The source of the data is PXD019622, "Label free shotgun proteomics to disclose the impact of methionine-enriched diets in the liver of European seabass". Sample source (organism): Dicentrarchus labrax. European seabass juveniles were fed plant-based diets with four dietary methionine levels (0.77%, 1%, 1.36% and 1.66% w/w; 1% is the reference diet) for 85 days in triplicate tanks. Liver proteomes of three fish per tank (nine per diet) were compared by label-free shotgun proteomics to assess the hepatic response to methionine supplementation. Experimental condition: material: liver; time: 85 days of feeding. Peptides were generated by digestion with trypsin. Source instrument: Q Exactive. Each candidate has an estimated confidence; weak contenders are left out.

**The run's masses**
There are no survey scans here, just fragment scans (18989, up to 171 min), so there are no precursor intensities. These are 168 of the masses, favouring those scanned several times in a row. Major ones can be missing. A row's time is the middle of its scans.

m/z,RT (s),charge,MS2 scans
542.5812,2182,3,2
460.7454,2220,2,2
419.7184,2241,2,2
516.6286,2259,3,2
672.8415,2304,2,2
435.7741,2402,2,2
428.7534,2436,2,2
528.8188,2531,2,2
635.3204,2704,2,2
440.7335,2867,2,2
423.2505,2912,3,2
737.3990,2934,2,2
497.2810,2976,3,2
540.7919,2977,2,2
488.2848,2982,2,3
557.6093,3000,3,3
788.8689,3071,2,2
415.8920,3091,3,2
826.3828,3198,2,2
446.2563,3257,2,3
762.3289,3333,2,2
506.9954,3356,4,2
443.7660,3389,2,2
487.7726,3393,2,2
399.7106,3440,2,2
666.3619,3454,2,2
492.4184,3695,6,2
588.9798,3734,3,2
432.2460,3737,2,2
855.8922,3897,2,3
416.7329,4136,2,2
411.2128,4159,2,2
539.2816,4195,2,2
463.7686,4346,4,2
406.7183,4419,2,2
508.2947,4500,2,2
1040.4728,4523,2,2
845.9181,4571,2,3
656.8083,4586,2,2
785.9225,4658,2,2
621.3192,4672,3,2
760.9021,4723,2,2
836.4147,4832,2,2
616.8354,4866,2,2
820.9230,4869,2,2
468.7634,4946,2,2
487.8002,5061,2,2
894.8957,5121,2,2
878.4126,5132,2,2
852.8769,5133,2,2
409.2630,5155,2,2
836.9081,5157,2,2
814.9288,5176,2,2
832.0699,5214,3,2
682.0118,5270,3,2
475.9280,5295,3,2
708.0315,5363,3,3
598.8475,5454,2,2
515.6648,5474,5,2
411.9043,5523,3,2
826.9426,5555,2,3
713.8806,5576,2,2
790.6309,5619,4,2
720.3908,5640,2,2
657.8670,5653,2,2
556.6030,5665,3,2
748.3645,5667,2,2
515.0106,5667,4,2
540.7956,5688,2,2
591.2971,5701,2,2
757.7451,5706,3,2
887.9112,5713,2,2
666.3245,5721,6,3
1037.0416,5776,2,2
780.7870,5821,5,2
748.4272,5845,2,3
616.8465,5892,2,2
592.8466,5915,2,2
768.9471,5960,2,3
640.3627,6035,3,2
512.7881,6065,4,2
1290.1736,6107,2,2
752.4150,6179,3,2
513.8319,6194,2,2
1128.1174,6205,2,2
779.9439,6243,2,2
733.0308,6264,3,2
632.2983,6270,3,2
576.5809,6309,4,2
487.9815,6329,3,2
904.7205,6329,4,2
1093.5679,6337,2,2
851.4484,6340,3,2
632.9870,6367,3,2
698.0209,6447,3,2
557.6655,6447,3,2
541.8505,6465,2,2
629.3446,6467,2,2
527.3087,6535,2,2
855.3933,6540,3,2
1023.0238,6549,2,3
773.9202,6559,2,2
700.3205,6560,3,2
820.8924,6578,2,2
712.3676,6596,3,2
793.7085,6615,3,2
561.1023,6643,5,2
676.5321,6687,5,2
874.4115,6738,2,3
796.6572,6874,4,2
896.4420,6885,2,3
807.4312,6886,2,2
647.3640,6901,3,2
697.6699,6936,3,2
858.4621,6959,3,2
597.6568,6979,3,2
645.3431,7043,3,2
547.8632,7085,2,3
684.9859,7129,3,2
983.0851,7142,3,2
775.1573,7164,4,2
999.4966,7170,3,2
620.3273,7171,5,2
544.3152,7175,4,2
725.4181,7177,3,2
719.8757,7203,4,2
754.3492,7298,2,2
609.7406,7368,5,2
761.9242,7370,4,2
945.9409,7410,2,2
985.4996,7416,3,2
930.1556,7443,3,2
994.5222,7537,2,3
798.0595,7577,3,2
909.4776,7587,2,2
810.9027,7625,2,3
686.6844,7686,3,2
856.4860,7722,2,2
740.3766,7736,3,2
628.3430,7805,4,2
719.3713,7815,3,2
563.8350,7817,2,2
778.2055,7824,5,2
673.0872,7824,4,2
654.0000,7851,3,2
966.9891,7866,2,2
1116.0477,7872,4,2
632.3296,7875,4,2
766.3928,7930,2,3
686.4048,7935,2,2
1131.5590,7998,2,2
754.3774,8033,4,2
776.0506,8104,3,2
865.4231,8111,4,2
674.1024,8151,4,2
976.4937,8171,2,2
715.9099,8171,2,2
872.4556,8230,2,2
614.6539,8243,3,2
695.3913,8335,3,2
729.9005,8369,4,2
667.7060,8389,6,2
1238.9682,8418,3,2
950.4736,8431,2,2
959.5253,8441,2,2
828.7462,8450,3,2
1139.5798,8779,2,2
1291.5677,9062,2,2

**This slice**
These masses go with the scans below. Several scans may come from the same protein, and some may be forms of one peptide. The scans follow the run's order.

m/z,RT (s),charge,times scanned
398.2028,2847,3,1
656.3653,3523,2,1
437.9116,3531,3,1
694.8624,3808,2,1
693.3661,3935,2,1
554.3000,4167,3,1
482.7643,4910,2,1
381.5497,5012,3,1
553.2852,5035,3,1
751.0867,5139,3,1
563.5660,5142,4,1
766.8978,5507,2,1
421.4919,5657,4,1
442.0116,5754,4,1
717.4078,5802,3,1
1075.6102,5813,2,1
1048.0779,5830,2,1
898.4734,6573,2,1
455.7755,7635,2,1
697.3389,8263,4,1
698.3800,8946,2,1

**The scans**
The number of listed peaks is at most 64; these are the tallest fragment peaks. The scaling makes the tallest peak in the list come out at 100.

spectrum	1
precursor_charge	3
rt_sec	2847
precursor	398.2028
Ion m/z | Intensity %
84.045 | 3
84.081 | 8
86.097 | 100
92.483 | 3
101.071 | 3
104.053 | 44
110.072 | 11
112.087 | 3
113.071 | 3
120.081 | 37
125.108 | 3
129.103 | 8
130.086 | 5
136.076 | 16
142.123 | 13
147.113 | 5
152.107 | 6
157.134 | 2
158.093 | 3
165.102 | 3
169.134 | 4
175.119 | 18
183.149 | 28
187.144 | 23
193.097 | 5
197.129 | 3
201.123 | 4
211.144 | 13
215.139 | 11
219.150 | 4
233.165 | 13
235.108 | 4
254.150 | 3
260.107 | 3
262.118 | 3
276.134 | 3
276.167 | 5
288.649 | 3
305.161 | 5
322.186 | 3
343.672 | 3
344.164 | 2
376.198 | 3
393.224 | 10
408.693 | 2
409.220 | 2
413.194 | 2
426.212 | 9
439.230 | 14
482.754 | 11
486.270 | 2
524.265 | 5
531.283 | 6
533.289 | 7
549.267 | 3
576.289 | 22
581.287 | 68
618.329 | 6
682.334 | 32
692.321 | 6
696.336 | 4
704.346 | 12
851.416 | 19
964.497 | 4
Interpreted peaks:
175.119  y1 +R
276.167  y2 +T
439.230  y3 +Y
576.289  y4 +H
288.649  y4++
704.346  y5 +Q
851.416  y6 +F
426.212  y6++
964.497  y7 +L
482.754  y7++
531.283  y8++ +P
158.093  y1-NH3
343.672  y5-H2O++
344.164  y5-NH3++
183.149  int(PL-CO)
211.144  int(PL)
276.134  int(FQ)
413.194  int(FQH)
486.270  int(PLFQ)
84.045  Q-NH3 immonium
86.097  L/I immonium
101.071  Q immonium
104.053  M immonium
110.072  H immonium
112.087  R-NH3 immonium
120.081  F immonium
136.076  Y immonium
Top hit: MPLFQHYTR
Reliability: 0.99

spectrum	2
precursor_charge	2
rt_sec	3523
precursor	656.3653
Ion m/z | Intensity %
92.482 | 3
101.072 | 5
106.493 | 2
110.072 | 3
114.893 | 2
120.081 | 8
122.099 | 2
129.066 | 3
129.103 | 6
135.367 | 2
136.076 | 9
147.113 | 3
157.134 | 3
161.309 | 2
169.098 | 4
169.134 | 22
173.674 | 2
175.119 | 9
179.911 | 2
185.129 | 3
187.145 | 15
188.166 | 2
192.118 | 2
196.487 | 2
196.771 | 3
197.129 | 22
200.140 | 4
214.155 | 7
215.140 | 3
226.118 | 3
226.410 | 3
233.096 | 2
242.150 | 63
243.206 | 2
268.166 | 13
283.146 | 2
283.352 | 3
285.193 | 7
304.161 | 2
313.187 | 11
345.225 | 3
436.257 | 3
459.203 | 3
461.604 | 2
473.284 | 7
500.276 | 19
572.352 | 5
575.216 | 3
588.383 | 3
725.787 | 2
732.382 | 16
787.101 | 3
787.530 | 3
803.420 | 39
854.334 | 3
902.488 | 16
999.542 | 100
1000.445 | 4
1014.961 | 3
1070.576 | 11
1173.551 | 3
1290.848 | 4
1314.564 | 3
Interpreted peaks:
175.119  y1 +R
345.225  y3 +AV
473.284  y4 +Q
572.352  y5 +V
732.382  y6 +C(+57.02)
803.420  y7 +A
902.488  y8 +V
999.542  y9 +P
500.276  y9++
1070.576  y10 +A
129.066  b2 +GA
242.150  b3 +I
313.187  b4 +A
101.072  a2
214.155  a3
285.193  a4
157.134  int(AI-CO)
169.098  int(AP)
169.134  int(PV-CO)
185.129  int(AI)
197.129  int(PV)
268.166  int(APV)
459.203  int(AC(+57.02)VQ)
Top hit: GAIAPVAC(+57.02)VQAVR
Reliability: 0.99

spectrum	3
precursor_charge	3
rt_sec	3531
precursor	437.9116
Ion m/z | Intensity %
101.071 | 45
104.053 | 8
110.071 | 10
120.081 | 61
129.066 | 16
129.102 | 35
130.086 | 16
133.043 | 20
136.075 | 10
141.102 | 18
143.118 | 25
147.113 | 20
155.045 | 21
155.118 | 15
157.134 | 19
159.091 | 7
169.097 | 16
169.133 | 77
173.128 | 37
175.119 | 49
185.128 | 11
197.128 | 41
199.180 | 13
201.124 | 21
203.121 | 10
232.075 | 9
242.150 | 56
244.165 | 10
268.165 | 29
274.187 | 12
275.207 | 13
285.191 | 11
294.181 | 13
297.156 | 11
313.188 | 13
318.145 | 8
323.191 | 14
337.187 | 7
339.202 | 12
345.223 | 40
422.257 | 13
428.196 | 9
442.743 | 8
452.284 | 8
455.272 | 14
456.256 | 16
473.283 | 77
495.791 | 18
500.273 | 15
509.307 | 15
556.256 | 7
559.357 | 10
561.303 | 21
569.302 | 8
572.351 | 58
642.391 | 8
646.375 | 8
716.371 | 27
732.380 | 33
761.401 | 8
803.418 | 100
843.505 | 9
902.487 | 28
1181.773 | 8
Same neutral mass as scan 2, at another charge and at about the same time. Recurring here: scan 2's y1, y3, y4, y5, y6, y7, y8 and y9++.
Interpreted peaks:
175.119  y1 +R
274.187  y2 +V
345.223  y3 +A
473.283  y4 +Q
572.351  y5 +V
732.380  y6 +C(+57.02)
803.418  y7 +A
902.487  y8 +V
500.273  y9++ +P
129.066  b2 +GA
242.150  b3 +I
313.188  b4 +A
509.307  b6 +PV
455.272  y4-H2O
456.256  y4-NH3
101.071  a2
285.191  a4
141.102  int(AP-CO)
157.134  int(AI-CO)
169.097  int(AP)
169.133  int(PV-CO)
185.128  int(AI)
197.128  int(PV)
232.075  int(AC(+57.02))
268.165  int(APV)
339.202  int(APVA)
428.196  int(PVAC(+57.02))
133.043  C(cam) immonium
Top hit: GAIAPVAC(+57.02)VQAVR
Reliability: 0.99

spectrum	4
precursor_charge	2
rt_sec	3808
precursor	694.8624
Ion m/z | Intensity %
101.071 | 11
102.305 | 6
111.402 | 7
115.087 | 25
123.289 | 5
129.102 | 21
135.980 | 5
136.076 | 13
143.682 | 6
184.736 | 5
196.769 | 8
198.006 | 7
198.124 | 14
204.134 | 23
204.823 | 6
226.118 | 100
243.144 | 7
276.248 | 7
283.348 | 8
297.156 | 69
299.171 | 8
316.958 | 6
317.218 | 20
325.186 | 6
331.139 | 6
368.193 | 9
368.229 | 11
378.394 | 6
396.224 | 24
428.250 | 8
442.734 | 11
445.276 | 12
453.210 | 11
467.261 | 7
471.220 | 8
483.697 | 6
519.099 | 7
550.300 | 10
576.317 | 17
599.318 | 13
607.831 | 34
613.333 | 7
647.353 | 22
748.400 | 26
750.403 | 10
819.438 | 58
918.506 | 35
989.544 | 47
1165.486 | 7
Interpreted peaks:
204.134  y2 +GK
317.218  y3 +L
445.276  y4 +Q
576.317  y5 +M
647.353  y6 +A
748.400  y7 +T
819.438  y8 +A
918.506  y9 +V
989.544  y10 +A
607.831  y12++ +PQ
471.220  b5
129.102  y1-H2O
428.250  y4-NH3
550.300  y11-H2O++
599.318  y12-NH3++
453.210  b5-H2O
198.124  int(PQ-CO)
226.118  int(PQ)
297.156  int(PQA)
299.171  int(QAV)
396.224  int(PQAV)
467.261  int(PQAVA)
101.071  Q immonium
Top hit: SSPQAVATAMQLGK
Reliability: 0.99

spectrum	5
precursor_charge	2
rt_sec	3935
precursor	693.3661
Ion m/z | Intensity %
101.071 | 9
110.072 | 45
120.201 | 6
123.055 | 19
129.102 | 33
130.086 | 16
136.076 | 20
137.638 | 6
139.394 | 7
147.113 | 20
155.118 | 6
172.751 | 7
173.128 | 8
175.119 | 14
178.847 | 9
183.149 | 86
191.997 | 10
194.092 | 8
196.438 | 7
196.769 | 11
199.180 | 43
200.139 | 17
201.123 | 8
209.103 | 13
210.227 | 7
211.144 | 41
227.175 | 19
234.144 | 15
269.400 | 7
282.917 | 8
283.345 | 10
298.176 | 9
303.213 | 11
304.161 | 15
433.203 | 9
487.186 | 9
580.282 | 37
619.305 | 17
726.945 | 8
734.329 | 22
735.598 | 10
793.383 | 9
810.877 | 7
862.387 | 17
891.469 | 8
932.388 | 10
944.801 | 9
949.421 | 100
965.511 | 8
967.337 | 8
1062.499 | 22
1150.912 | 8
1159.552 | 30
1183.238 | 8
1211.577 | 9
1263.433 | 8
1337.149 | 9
Interpreted peaks:
175.119  y1 +R
304.161  y2 +E
433.203  y3 +E
619.305  y5 +SV
734.329  y6 +D
862.387  y7 +Q
949.421  y8 +S
1062.499  y9 +L
1159.552  y10 +P
580.282  y10++
227.175  b2 +LL
932.388  y8-NH3
199.180  a2
298.176  int(PLS)
101.071  Q immonium
Top hit: LLPLSQDSVEER
Reliability: 0.99

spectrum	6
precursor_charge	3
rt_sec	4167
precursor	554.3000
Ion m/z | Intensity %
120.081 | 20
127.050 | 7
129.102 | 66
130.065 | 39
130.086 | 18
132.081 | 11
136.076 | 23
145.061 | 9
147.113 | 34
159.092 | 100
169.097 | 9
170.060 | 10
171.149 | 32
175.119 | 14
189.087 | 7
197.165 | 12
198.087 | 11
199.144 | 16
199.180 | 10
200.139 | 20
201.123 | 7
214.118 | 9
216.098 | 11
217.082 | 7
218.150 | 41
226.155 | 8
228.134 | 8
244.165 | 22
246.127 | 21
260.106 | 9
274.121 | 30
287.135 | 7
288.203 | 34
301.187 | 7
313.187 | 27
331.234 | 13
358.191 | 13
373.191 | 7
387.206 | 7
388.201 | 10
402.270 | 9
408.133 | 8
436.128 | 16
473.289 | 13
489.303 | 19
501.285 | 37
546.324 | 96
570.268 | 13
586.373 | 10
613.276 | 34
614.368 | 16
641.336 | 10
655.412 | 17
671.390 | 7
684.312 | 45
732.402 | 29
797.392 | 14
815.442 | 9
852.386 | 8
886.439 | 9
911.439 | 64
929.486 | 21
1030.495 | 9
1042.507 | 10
Interpreted peaks:
147.113  y1 +K
218.150  y2 +A
331.234  y3 +I
402.270  y4 +A
489.303  y5 +S
546.324  y6 +G
732.402  y7 +W
501.285  b4
614.368  b5 +I
671.390  b6 +G
815.442  b8 +SG
929.486  b9 +N
129.102  y1-H2O
130.086  y1-NH3
200.139  y2-H2O
201.123  y2-NH3
358.191  y7-NH3++
886.439  y9-NH3
1030.495  y11-NH3
473.289  a4
586.373  a5
198.087  int(GSA-H2O)
216.098  int(GSA)
373.191  int(IC(+57.02)V)
159.092  W immonium
Top hit: KIC(+57.02)VIGSGNWGSAIAK
Reliability: 0.99
Likely co-fragmented peptide: VVNLASMYGR/2 at m/z 555.29, with y1 175.119, b2 199.144, b3 313.187, y5 613.276, y6 684.312, y7 797.392, y8 911.439

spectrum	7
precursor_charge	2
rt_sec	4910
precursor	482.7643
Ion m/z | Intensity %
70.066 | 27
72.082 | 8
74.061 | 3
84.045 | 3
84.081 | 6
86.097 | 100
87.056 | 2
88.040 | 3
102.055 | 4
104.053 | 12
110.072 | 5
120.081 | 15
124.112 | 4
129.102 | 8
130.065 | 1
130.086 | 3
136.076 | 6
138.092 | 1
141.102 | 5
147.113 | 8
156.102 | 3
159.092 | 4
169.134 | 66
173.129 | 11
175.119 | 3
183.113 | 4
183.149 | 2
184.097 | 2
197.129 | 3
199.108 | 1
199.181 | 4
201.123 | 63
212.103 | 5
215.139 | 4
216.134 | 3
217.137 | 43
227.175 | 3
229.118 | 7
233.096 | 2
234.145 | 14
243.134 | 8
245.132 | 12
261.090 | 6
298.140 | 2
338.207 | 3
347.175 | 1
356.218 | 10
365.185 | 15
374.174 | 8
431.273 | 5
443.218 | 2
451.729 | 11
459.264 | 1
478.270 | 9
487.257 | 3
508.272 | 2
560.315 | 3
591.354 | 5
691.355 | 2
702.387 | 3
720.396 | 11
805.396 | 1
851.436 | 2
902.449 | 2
Interpreted peaks:
147.113  y1 +K
234.145  y2 +S
365.185  y3 +M
478.270  y4 +L
591.354  y5 +I
720.396  y6 +E
851.436  y7 +M
245.132  b2 +LM
374.174  b3 +E
487.257  b4 +I
129.102  y1-H2O
130.086  y1-NH3
216.134  y2-H2O
347.175  y3-H2O
702.387  y6-H2O
217.137  a2
459.264  a4
199.181  int(IL-CO)
215.139  int(EI-CO)
227.175  int(IL)
233.096  int(ME-CO)
243.134  int(EI)
261.090  int(ME)
338.207  int(EIL-H2O)
356.218  int(EIL)
84.045  E-H2O immonium
84.081  K-NH3 immonium
86.097  L/I immonium
102.055  E immonium
104.053  M immonium
Top hit: LMEILMSK
Reliability: 0.99
Likely co-fragmented peptide: DLSLLPNMEAGRK/3 at m/z 481.93, with b2 229.118, y4 431.273, y5 560.315, y6 691.355, y7 805.396, y8 902.449

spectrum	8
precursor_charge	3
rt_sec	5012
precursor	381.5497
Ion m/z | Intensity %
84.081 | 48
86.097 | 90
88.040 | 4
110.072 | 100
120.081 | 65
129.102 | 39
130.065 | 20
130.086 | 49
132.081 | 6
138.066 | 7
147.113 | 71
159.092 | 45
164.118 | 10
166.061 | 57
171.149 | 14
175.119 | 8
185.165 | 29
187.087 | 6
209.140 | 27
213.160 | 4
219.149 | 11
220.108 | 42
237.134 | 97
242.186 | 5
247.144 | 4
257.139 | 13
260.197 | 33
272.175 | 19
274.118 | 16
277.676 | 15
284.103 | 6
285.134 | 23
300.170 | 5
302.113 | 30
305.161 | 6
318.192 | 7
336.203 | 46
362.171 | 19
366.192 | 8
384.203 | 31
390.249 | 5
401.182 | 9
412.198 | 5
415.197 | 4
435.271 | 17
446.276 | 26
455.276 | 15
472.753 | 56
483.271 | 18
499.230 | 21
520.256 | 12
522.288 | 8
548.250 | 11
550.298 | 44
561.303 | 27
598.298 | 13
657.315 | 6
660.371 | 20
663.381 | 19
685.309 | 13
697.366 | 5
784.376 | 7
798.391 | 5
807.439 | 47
Interpreted peaks:
147.113  y1 +K
260.197  y2 +I
446.276  y3 +W
561.303  y4 +D
660.371  y5 +V
807.439  y6 +F
472.753  y7++ +H
522.288  y8++ +V
336.203  b3 +VVH
483.271  b4 +F
697.366  b6 +VD
129.102  y1-H2O
130.086  y1-NH3
242.186  y2-H2O
318.192  b3-H2O
171.149  a2
455.276  a4
209.140  int(VH-CO)
219.149  int(FV-CO)
237.134  int(VH)
247.144  int(FV)
257.139  int(HF-CO)
272.175  int(WI-CO)
274.118  int(DW-CO)
285.134  int(HF)
300.170  int(WI)
302.113  int(DW)
362.171  int(FVD)
384.203  int(VHF)
401.182  int(VDW)
415.197  int(DWI)
499.230  int(HFVD)
548.250  int(FVDW)
84.081  K-NH3 immonium
86.097  L/I immonium
88.040  D immonium
110.072  H immonium
120.081  F immonium
159.092  W immonium
Top hit: VVHFVDWIK
Reliability: 0.99

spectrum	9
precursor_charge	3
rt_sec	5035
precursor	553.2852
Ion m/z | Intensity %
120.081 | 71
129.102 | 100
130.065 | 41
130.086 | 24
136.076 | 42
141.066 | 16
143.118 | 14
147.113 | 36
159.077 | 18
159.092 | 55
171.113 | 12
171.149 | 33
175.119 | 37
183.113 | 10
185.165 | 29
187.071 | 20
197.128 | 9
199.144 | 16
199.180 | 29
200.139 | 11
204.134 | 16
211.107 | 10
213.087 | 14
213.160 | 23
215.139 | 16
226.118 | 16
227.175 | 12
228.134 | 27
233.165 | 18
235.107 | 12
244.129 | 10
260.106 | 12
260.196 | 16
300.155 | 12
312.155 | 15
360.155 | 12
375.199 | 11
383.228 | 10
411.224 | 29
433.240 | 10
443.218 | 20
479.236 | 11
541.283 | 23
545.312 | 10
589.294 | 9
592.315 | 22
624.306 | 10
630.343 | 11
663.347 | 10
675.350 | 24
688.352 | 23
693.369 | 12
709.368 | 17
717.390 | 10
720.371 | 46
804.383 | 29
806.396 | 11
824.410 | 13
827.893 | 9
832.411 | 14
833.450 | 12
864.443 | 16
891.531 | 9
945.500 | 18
Interpreted peaks:
147.113  y1 +K
204.134  y2 +G
433.240  y4 +TQ
804.383  y7 +ENQ
228.134  b2 +LN
129.102  y1-H2O
130.086  y1-NH3
211.107  b2-NH3
200.139  a2
159.092  W immonium
Top hit: LNINNWVENQTQGK
Reliability: 0.90

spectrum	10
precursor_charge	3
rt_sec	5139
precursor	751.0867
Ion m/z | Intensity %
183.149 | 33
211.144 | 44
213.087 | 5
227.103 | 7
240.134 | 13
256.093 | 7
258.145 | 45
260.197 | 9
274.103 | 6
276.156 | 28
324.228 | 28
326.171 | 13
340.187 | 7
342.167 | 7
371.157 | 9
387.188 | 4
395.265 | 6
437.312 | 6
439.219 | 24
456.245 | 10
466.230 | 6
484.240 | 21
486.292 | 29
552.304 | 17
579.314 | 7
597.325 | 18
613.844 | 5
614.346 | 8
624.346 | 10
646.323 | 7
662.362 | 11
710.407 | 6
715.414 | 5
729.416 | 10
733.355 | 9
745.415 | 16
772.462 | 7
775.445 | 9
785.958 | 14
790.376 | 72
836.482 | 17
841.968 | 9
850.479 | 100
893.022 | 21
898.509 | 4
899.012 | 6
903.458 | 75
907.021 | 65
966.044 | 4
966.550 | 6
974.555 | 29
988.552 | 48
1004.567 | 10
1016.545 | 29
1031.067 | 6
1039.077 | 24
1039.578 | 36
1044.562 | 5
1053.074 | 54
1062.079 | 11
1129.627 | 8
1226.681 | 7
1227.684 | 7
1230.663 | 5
Interpreted peaks:
276.156  y2 +EK
439.219  y3 +Y
552.304  y4 +L
1004.567  y8
662.362  b5
775.445  b6 +L
624.346  b10++
729.416  b12++ +PI
785.958  b13++ +I
850.479  b14++ +E
907.021  b15++ +L
988.552  b16++ +Y
1053.074  b17++ +E
258.145  y2-H2O
1039.077  y17-H2O++
1230.663  b10-NH3
841.968  b14-NH3++
898.509  b15-NH3++
1044.562  b17-NH3++
745.415  p-NH3+++
183.149  int(PI-CO)
211.144  int(PI)
324.228  int(PII)
899.012  b15-NH3++ isotope
1039.578  y17-H2O++ isotope
Top hit: RIQTYLQSTRPIIELYEK
Reliability: 0.99

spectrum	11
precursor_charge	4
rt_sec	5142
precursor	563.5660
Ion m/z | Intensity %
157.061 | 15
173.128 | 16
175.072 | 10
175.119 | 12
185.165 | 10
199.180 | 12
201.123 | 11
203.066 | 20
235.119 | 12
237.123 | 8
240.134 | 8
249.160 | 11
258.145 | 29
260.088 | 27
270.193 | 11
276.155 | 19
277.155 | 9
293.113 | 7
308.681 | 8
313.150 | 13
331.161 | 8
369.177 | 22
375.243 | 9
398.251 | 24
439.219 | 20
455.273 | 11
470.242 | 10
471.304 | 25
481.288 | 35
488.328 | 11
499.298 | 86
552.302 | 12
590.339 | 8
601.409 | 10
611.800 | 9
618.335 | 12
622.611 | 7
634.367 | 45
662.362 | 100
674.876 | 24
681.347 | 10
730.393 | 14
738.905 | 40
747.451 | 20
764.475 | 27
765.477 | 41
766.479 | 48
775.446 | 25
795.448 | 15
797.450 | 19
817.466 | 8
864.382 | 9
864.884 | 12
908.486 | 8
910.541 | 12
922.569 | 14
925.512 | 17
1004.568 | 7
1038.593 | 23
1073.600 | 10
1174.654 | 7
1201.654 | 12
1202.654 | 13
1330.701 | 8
The same neutral mass as scan 10, in a different charge state and at about the same time. Shared peaks include scan 10's b5, b6, y2, y3, y4 and y8.
Interpreted peaks:
276.155  y2 +EK
439.219  y3 +Y
552.302  y4 +L
681.347  y5 +E
1004.568  y8 +PII
674.876  y11++ +STR
738.905  y12++ +Q
795.448  y13++ +L
270.193  b2 +RI
398.251  b3 +Q
499.298  b4 +T
662.362  b5 +Y
775.446  b6 +L
258.145  y2-H2O
730.393  y12-NH3++
481.288  b4-H2O
471.304  a4
634.367  a5
747.451  a6
249.160  int(YL-CO)
277.155  int(YL)
293.113  int(YE)
Top hit: RIQTYLQSTRPIIELYEK
Reliability: 0.99

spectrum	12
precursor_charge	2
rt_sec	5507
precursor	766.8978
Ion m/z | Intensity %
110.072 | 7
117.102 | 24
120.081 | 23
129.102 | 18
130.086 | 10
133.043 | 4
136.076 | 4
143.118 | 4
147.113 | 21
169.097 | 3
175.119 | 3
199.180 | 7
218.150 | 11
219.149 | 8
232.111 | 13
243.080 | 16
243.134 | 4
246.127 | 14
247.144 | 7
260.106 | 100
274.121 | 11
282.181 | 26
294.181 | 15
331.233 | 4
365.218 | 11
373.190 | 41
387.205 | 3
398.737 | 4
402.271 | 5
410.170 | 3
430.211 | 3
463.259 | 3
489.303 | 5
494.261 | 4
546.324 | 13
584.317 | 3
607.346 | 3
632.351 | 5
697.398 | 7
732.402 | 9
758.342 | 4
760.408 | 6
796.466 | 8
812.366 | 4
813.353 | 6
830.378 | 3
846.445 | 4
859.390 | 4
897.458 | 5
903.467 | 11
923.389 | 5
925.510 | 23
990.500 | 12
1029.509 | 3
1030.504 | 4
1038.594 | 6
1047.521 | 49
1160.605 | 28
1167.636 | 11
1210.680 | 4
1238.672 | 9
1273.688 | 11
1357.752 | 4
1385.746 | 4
Compared with scan 6, this peptide measures about 128.10 Da lighter. Shared peaks include scan 6's y1, y2, y3, y4, y5, y6 and y7. Moved by the same mass: scan 6's b4 to 373.190 (b3 here).
Interpreted peaks:
147.113  y1 +K
218.150  y2 +A
331.233  y3 +I
402.271  y4 +A
489.303  y5 +S
546.324  y6 +G
732.402  y7 +W
846.445  y8 +N
903.467  y9 +G
990.500  y10 +S
1047.521  y11 +G
1160.605  y12 +I
274.121  b2 +IC(+57.02)
373.190  b3 +V
129.102  y1-H2O
130.086  y1-NH3
1029.509  y11-H2O
1030.504  y11-NH3
246.127  a2
430.211  int(C(+57.02)VIG)
133.043  C(cam) immonium
Top hit: IC(+57.02)VIGSGNWGSAIAK
Reliability: 0.99

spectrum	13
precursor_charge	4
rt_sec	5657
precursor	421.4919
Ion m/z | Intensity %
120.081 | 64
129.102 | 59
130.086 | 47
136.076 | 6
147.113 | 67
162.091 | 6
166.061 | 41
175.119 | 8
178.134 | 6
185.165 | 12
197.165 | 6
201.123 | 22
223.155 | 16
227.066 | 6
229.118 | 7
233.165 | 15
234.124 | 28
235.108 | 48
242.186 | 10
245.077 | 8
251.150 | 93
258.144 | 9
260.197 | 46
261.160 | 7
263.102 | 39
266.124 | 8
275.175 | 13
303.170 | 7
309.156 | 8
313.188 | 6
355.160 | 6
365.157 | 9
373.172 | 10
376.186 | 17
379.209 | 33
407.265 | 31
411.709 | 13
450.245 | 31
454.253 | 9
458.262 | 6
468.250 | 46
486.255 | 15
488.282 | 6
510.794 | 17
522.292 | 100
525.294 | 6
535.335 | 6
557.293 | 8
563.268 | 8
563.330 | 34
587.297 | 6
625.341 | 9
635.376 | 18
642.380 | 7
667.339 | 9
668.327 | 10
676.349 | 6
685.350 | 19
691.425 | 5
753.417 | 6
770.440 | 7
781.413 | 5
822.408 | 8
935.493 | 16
Interpreted peaks:
147.113  y1 +K
260.197  y2 +I
407.265  y3 +F
522.292  y4 +D
635.376  y5 +L
251.150  b2 +IH
379.209  b3 +Q
450.245  b4 +A
563.330  b5 +L
691.425  b6 +K
935.493  b8 +ED
468.250  b8++
129.102  y1-H2O
130.086  y1-NH3
242.186  y2-H2O
223.155  a2
535.335  a5
201.123  int(DI-CO)
227.066  int(ED-H2O)
229.118  int(DI)
233.165  int(FI-CO)
235.108  int(DF-CO)
245.077  int(ED)
258.144  int(KE)
261.160  int(FI)
263.102  int(DF)
266.124  int(HQ)
313.188  int(QAL)
355.160  int(KED-H2O)
373.172  int(KED)
376.186  int(LDF)
486.255  int(LKED)
120.081  F immonium
Top hit: IHQALKEDILDFIK
Reliability: 0.99

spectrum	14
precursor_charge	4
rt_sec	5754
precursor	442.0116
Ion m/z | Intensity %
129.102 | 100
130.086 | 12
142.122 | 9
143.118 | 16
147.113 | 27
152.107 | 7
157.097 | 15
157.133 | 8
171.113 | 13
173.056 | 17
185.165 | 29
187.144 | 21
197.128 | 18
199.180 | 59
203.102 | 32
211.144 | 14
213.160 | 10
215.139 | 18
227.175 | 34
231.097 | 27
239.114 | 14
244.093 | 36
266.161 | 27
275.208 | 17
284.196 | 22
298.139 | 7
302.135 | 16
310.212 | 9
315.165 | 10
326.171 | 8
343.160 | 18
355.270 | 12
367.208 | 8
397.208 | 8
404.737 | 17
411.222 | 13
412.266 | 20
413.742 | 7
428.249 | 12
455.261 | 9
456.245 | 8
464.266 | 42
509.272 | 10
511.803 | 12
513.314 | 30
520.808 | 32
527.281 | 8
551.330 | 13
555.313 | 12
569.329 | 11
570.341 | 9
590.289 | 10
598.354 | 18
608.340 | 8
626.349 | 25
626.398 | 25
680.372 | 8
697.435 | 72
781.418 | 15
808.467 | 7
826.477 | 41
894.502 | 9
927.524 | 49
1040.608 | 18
Interpreted peaks:
147.113  y1 +K
275.208  y2 +K
412.266  y3 +H
513.314  y4 +T
626.398  y5 +L
697.435  y6 +A
826.477  y7 +E
413.742  y7++
927.524  y8 +T
464.266  y8++
1040.608  y9 +L
520.808  y9++
570.341  y10++ +V
227.175  b2 +LL
284.196  b3 +G
555.313  b6 +VN(+0.98)G
626.349  b7 +A
129.102  y1-H2O
130.086  y1-NH3
808.467  y7-H2O
404.737  y7-H2O++
455.261  y8-H2O++
511.803  y9-H2O++
608.340  b7-H2O
199.180  a2
598.354  a7
143.118  int(LG-CO)
157.097  int(GV)
171.113  int(LG)
173.056  int(N(+0.98)G)
185.165  int(VL-CO)
187.144  int(LT-CO)
197.128  int(LT-H2O)
203.102  int(TE-CO)
213.160  int(VL)
215.139  int(LT)
231.097  int(TE)
239.114  int(TH)
244.093  int(N(+0.98)GA)
266.161  int(HK)
302.135  int(TEA)
343.160  int(VN(+0.98)GA)
367.208  int(THK)
Top hit: LLGVN(+0.98)GAVLTEALTHKK
Reliability: 0.95

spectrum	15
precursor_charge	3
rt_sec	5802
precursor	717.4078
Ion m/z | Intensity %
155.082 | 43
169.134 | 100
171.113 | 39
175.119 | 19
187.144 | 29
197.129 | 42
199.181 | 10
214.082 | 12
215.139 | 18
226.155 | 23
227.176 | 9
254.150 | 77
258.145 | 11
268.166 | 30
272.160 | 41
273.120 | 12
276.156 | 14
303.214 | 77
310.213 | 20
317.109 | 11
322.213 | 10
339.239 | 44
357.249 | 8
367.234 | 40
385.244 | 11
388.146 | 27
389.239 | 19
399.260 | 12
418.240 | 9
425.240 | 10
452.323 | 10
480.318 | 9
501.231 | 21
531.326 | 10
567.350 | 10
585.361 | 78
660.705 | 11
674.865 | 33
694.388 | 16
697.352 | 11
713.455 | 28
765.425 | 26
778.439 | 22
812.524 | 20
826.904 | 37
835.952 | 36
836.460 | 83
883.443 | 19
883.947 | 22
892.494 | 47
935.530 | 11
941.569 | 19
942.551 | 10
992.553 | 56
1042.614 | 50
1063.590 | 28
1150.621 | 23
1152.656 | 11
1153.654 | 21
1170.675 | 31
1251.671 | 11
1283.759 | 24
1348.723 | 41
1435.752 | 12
Interpreted peaks:
276.156  y2 +EK
389.239  y3 +L
585.361  y5 +PV
713.455  y6 +K
812.524  y7 +V
941.569  y8 +E
1042.614  y9 +T
1170.675  y10 +Q
1283.759  y11 +L
778.439  y14++ +SNA
835.952  y15++ +D
892.494  y16++ +L
660.705  y18+++ +PV
171.113  b2 +IG
268.166  b3 +P
367.234  b4 +V
480.318  b5 +L
258.145  y2-H2O
567.350  y5-H2O
1152.656  y10-H2O
1153.654  y10-NH3
339.239  a4
452.323  a5
254.150  int(GPV)
273.120  int(SNA)
310.213  int(PVL)
317.109  int(DSN)
388.146  int(DSNA)
425.240  int(PVLD)
Top hit: IGPVLDSNALQTEVKPVLEK
Reliability: 0.99

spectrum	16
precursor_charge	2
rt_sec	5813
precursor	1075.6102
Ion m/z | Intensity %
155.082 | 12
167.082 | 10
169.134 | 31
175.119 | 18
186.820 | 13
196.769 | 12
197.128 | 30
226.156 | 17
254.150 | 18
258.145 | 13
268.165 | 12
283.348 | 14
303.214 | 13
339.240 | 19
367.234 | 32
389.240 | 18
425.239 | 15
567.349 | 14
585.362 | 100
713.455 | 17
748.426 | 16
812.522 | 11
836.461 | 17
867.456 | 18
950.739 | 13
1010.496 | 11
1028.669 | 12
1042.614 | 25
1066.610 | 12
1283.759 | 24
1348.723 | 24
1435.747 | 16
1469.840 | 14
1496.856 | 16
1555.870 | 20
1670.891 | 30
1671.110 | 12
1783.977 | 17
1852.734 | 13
The same neutral mass as scan 15, in a different charge state and at about the same time. Shared peaks include scan 15's b3, b4, y3, y5, y6, y7, y9 and y11.
Interpreted peaks:
389.240  y3 +LEK
585.362  y5 +PV
713.455  y6 +K
812.522  y7 +V
1042.614  y9 +TE
1283.759  y11 +LQ
1555.870  y14 +SNA
1670.891  y15 +D
1783.977  y16 +L
268.165  b3 +IGP
367.234  b4 +V
867.456  b9
258.145  y2-H2O
567.349  y5-H2O
339.240  a4
1066.610  p-H2O++
155.082  int(GP)
169.134  int(PV-CO)
197.128  int(PV)
226.156  int(KP)
254.150  int(GPV)
425.239  int(PVLD)
Top hit: IGPVLDSNALQTEVKPVLEK
Reliability: 0.99

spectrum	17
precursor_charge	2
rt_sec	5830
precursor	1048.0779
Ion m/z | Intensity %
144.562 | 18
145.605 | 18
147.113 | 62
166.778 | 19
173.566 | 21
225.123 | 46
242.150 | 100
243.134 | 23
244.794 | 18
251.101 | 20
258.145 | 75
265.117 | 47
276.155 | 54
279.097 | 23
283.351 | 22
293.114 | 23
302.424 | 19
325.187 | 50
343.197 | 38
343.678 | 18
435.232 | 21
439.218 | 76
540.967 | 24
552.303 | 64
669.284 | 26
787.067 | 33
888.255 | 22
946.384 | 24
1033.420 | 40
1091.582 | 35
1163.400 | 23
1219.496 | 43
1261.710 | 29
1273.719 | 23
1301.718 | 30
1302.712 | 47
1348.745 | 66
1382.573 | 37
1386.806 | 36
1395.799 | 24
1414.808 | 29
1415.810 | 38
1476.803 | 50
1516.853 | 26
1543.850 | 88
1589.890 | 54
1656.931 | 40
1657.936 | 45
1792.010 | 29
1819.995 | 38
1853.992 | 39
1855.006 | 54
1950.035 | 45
Compared with scan 11, the neutral mass is about 156.09 Da lighter. Recurring here: that scan's y2, y3 and y4. Shifted by that mass: that scan's b3 to 242.150 (b2 here), b4 to 343.197 (b3 here).
Interpreted peaks:
147.113  y1 +K
276.155  y2 +E
439.218  y3 +Y
552.303  y4 +L
1261.710  y10
1348.745  y11 +S
1476.803  y12 +Q
1589.890  y13 +L
1853.992  y15 +TY
242.150  b2 +IQ
343.197  b3 +T
1091.582  b9
1301.718  b11 +PI
1414.808  b12 +I
1543.850  b13 +E
1656.931  b14 +L
1819.995  b15 +Y
258.145  y2-H2O
225.123  b2-NH3
325.187  b3-H2O
1273.719  a11
1386.806  a12
1792.010  a15
243.134  int(IE)
265.117  int(TY)
293.114  int(YE)
1302.712  b11 isotope
1415.810  b12 isotope
1657.936  b14 isotope
1855.006  y15 isotope
Top hit: IQTYLQSTRPIIELYEK
Reliability: 0.99

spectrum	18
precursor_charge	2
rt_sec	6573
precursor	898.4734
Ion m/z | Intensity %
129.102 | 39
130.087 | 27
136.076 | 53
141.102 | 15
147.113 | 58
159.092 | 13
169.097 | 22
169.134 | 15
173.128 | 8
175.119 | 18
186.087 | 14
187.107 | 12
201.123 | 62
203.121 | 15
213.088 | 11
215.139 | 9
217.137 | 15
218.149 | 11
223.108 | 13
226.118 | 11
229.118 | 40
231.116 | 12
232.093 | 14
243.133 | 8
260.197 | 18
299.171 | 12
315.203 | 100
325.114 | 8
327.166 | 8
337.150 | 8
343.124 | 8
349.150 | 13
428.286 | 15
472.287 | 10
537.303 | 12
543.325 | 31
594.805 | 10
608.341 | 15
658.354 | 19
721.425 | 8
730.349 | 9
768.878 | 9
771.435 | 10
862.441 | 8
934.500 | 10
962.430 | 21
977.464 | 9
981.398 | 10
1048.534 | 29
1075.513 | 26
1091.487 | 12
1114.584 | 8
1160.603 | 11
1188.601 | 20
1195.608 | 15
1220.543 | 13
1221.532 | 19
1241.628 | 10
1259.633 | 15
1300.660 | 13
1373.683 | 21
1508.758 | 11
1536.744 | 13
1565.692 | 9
Interpreted peaks:
147.113  y1 +K
260.197  y2 +I
537.303  y4 +NY
608.341  y5 +A
721.425  y6 +I
962.430  b9
1075.513  b10 +L
1188.601  b11 +I
594.805  b11++
1259.633  b12 +A
1373.683  b13 +N
1536.744  b14 +Y
768.878  b14++
129.102  y1-H2O
130.087  y1-NH3
1241.628  b12-H2O
1160.603  a11
1508.758  a14
299.171  int(GQL)
349.150  int(ANY)
136.076  Y immonium
Top hit: AREGSEFGQLIANYIK
Reliability: 0.90

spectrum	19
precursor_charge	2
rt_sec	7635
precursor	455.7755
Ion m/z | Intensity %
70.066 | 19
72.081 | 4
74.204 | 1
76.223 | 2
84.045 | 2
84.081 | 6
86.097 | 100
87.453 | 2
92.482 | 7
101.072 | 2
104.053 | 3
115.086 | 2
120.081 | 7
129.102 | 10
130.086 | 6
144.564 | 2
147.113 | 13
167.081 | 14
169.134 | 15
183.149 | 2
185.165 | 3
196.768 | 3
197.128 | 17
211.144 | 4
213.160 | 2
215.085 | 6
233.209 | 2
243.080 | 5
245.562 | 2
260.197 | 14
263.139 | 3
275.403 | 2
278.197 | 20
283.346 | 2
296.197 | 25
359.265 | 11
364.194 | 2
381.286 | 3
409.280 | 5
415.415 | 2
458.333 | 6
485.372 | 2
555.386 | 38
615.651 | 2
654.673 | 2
Interpreted peaks:
147.113  y1 +K
260.197  y2 +L
359.265  y3 +V
458.333  y4 +V
555.386  y5 +P
278.197  y5++
243.080  b2 +(-17.03)-QM
129.102  y1-H2O
130.086  y1-NH3
84.045  a1
215.085  a2
169.134  int(PV-CO)
183.149  int(LP-CO)
185.165  int(VL-CO)
197.128  int(PV)
211.144  int(LP)
213.160  int(VL)
296.197  int(PVV)
409.280  int(LPVV)
70.066  P immonium
72.081  V immonium
84.081  K-NH3 immonium
86.097  L/I immonium
101.072  Q immonium
104.053  M immonium
Top hit: (-17.03)-QMLPVVLK
Reliability: 0.99

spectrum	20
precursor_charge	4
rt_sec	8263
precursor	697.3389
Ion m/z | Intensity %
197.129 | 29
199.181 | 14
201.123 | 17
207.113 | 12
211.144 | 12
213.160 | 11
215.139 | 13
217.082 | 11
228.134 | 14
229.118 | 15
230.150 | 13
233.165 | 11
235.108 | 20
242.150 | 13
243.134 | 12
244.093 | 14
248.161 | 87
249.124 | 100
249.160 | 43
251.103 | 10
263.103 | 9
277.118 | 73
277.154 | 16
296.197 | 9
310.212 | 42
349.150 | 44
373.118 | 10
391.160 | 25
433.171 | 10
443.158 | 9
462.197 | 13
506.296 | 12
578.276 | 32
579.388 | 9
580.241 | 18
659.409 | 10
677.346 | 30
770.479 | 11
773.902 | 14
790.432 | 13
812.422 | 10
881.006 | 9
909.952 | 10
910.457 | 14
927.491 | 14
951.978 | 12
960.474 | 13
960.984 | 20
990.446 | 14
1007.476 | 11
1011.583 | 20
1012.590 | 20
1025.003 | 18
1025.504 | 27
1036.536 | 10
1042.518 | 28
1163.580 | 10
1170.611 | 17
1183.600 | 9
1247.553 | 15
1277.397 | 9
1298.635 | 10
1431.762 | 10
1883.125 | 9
Interpreted peaks:
248.161  y2 +TK
578.276  y5 +NTD
677.346  y6 +V
790.432  y7 +L
927.491  y8 +H
1042.518  y9 +D
1170.611  y10 +K
909.952  y15++
960.474  y16++ +T
1025.003  y17++ +E
277.118  b2 +FE
391.160  b3 +N
462.197  b4 +A
230.150  y2-H2O
910.457  y8-NH3
951.978  y16-NH3++
990.446  b16-NH3++
249.124  a2
201.123  int(LD-CO)
207.113  int(AY-CO)
213.160  int(LV)
215.139  int(IE-CO)
217.082  int(TD)
229.118  int(LD)
235.108  int(AY)
243.134  int(IE)
244.093  int(EN)
249.160  int(YI-CO)
263.103  int(DF)
277.154  int(YI)
349.150  int(NAY)
960.984  y16++ isotope
1025.504  y17++ isotope
Top hit: FENAYIETC(+57.02)LDFIKDHLVNTDTK
Reliability: 0.99

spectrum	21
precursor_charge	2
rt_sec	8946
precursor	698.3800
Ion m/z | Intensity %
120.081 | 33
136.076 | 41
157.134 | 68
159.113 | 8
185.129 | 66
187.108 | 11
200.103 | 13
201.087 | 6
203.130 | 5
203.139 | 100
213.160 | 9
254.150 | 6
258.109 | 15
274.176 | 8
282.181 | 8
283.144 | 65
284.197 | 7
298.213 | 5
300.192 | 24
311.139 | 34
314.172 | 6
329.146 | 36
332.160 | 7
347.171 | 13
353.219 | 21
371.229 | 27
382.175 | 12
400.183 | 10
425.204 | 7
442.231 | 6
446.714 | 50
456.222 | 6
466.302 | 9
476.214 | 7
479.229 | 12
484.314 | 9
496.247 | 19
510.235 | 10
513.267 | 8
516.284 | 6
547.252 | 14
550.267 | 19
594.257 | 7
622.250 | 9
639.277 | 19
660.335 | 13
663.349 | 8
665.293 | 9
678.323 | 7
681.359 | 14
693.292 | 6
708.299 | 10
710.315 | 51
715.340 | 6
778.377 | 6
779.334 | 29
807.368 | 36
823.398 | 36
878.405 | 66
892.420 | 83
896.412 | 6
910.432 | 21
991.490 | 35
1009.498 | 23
Interpreted peaks:
203.139  y2 +LA
274.176  y3 +A
311.139  b2 +YF
382.175  b3 +A
510.235  b4 +Q
639.277  b5 +E
710.315  b6 +A
823.398  b7 +I
910.432  b8 +S
1009.498  b9 +V
185.129  y2-H2O
622.250  b5-NH3
693.292  b6-NH3
892.420  b8-H2O
991.490  b9-H2O
283.144  a2
159.113  int(SV-CO)
187.108  int(SV)
200.103  int(AQ)
201.087  int(EA)
213.160  int(VL)
258.109  int(QE)
282.181  int(ISV-H2O)
284.197  int(VLA)
298.213  int(LAL)
300.192  int(ISV)
314.172  int(EAI)
329.146  int(AQE)
347.171  int(FAQ)
371.229  int(AISV)
400.183  int(AQEA)
442.231  int(QEAI)
476.214  int(FAQE)
120.081  F immonium
136.076  Y immonium
Top hit: YFAQEAISVLALA
Reliability: 0.99

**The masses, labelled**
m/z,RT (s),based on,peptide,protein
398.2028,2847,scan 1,MPLFQHYTR,lap3
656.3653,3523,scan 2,GAIAPVAC(+57.02)VQAVR,ehhadh
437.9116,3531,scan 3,GAIAPVAC(+57.02)VQAVR,ehhadh
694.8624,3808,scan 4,SSPQAVATAMQLGK,ehhadh
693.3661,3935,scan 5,LLPLSQDSVEER,Nuclear pore complex protein Nup93 (A0A8C4F030)
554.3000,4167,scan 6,KIC(+57.02)VIGSGNWGSAIAK,GPD1
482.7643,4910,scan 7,LMEILMSK,"Myosin Ic, paralog b (A0A8C4EQU7)"
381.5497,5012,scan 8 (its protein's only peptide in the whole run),VVHFVDWIK,trypsin (A0A8C4NXA2) (rests on one peptide)
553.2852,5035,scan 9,LNINNWVENQTQGK,ILEU
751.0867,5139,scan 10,RIQTYLQSTRPIIELYEK,CMPK1
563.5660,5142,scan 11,RIQTYLQSTRPIIELYEK,CMPK1
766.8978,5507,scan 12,IC(+57.02)VIGSGNWGSAIAK,GPD1
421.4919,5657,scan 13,IHQALKEDILDFIK,Cullin-5 (A0A8C4DW65)
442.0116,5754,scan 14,LLGVN(+0.98)GAVLTEALTHKK,"Myosin Ic, paralog b (A0A8C4EQU7)"
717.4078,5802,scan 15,IGPVLDSNALQTEVKPVLEK,"Protein phosphatase 2, regulatory subunit A, beta b (A0A8P4GND2)"
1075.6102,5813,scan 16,IGPVLDSNALQTEVKPVLEK,"Protein phosphatase 2, regulatory subunit A, beta b (A0A8P4GND2)"
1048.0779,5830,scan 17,IQTYLQSTRPIIELYEK,CMPK1
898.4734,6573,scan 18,AREGSEFGQLIANYIK,CMPK1
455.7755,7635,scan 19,(-17.03)-QMLPVVLK,"Protein phosphatase 2, regulatory subunit A, beta b (A0A8P4GND2)"
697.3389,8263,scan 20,FENAYIETC(+57.02)LDFIKDHLVNTDTK,pank4
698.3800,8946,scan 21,YFAQEAISVLALA,"Protein phosphatase 2, regulatory subunit A, beta b (A0A8P4GND2)"

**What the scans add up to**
- Scans 2, 3 and 4: 2 peptides of Peroxisomal bifunctional enzyme (ehhadh, A0A8C4NT06). These scans cover residues 225-237 and 447-460 of its 719 residues.
- Scans 6 and 12: 2 peptides of Glycerol-3-phosphate dehydrogenase [NAD(+)] (GPD1, E6ZF31). These scans cover residues 6-21 of its 351 residues.
- Scans 7 and 14: 2 peptides of Myosin Ic, paralog b (LOC127361914, A0A8C4EQU7). These scans cover residues 347-363 and 614-621 of its 1066 residues.
- Scans 10, 11, 17 and 18: 3 peptides of UMP-CMP kinase (CMPK1, A0A8P4K2R7). These scans cover residues 66-81 and 174-191 of its 219 residues.
- Scans 15, 16, 19 and 21: 3 peptides of Protein phosphatase 2, regulatory subunit A, beta b (A0A8P4GND2). These scans cover residues 576-583, 603-622 and 633-645 of its 645 residues.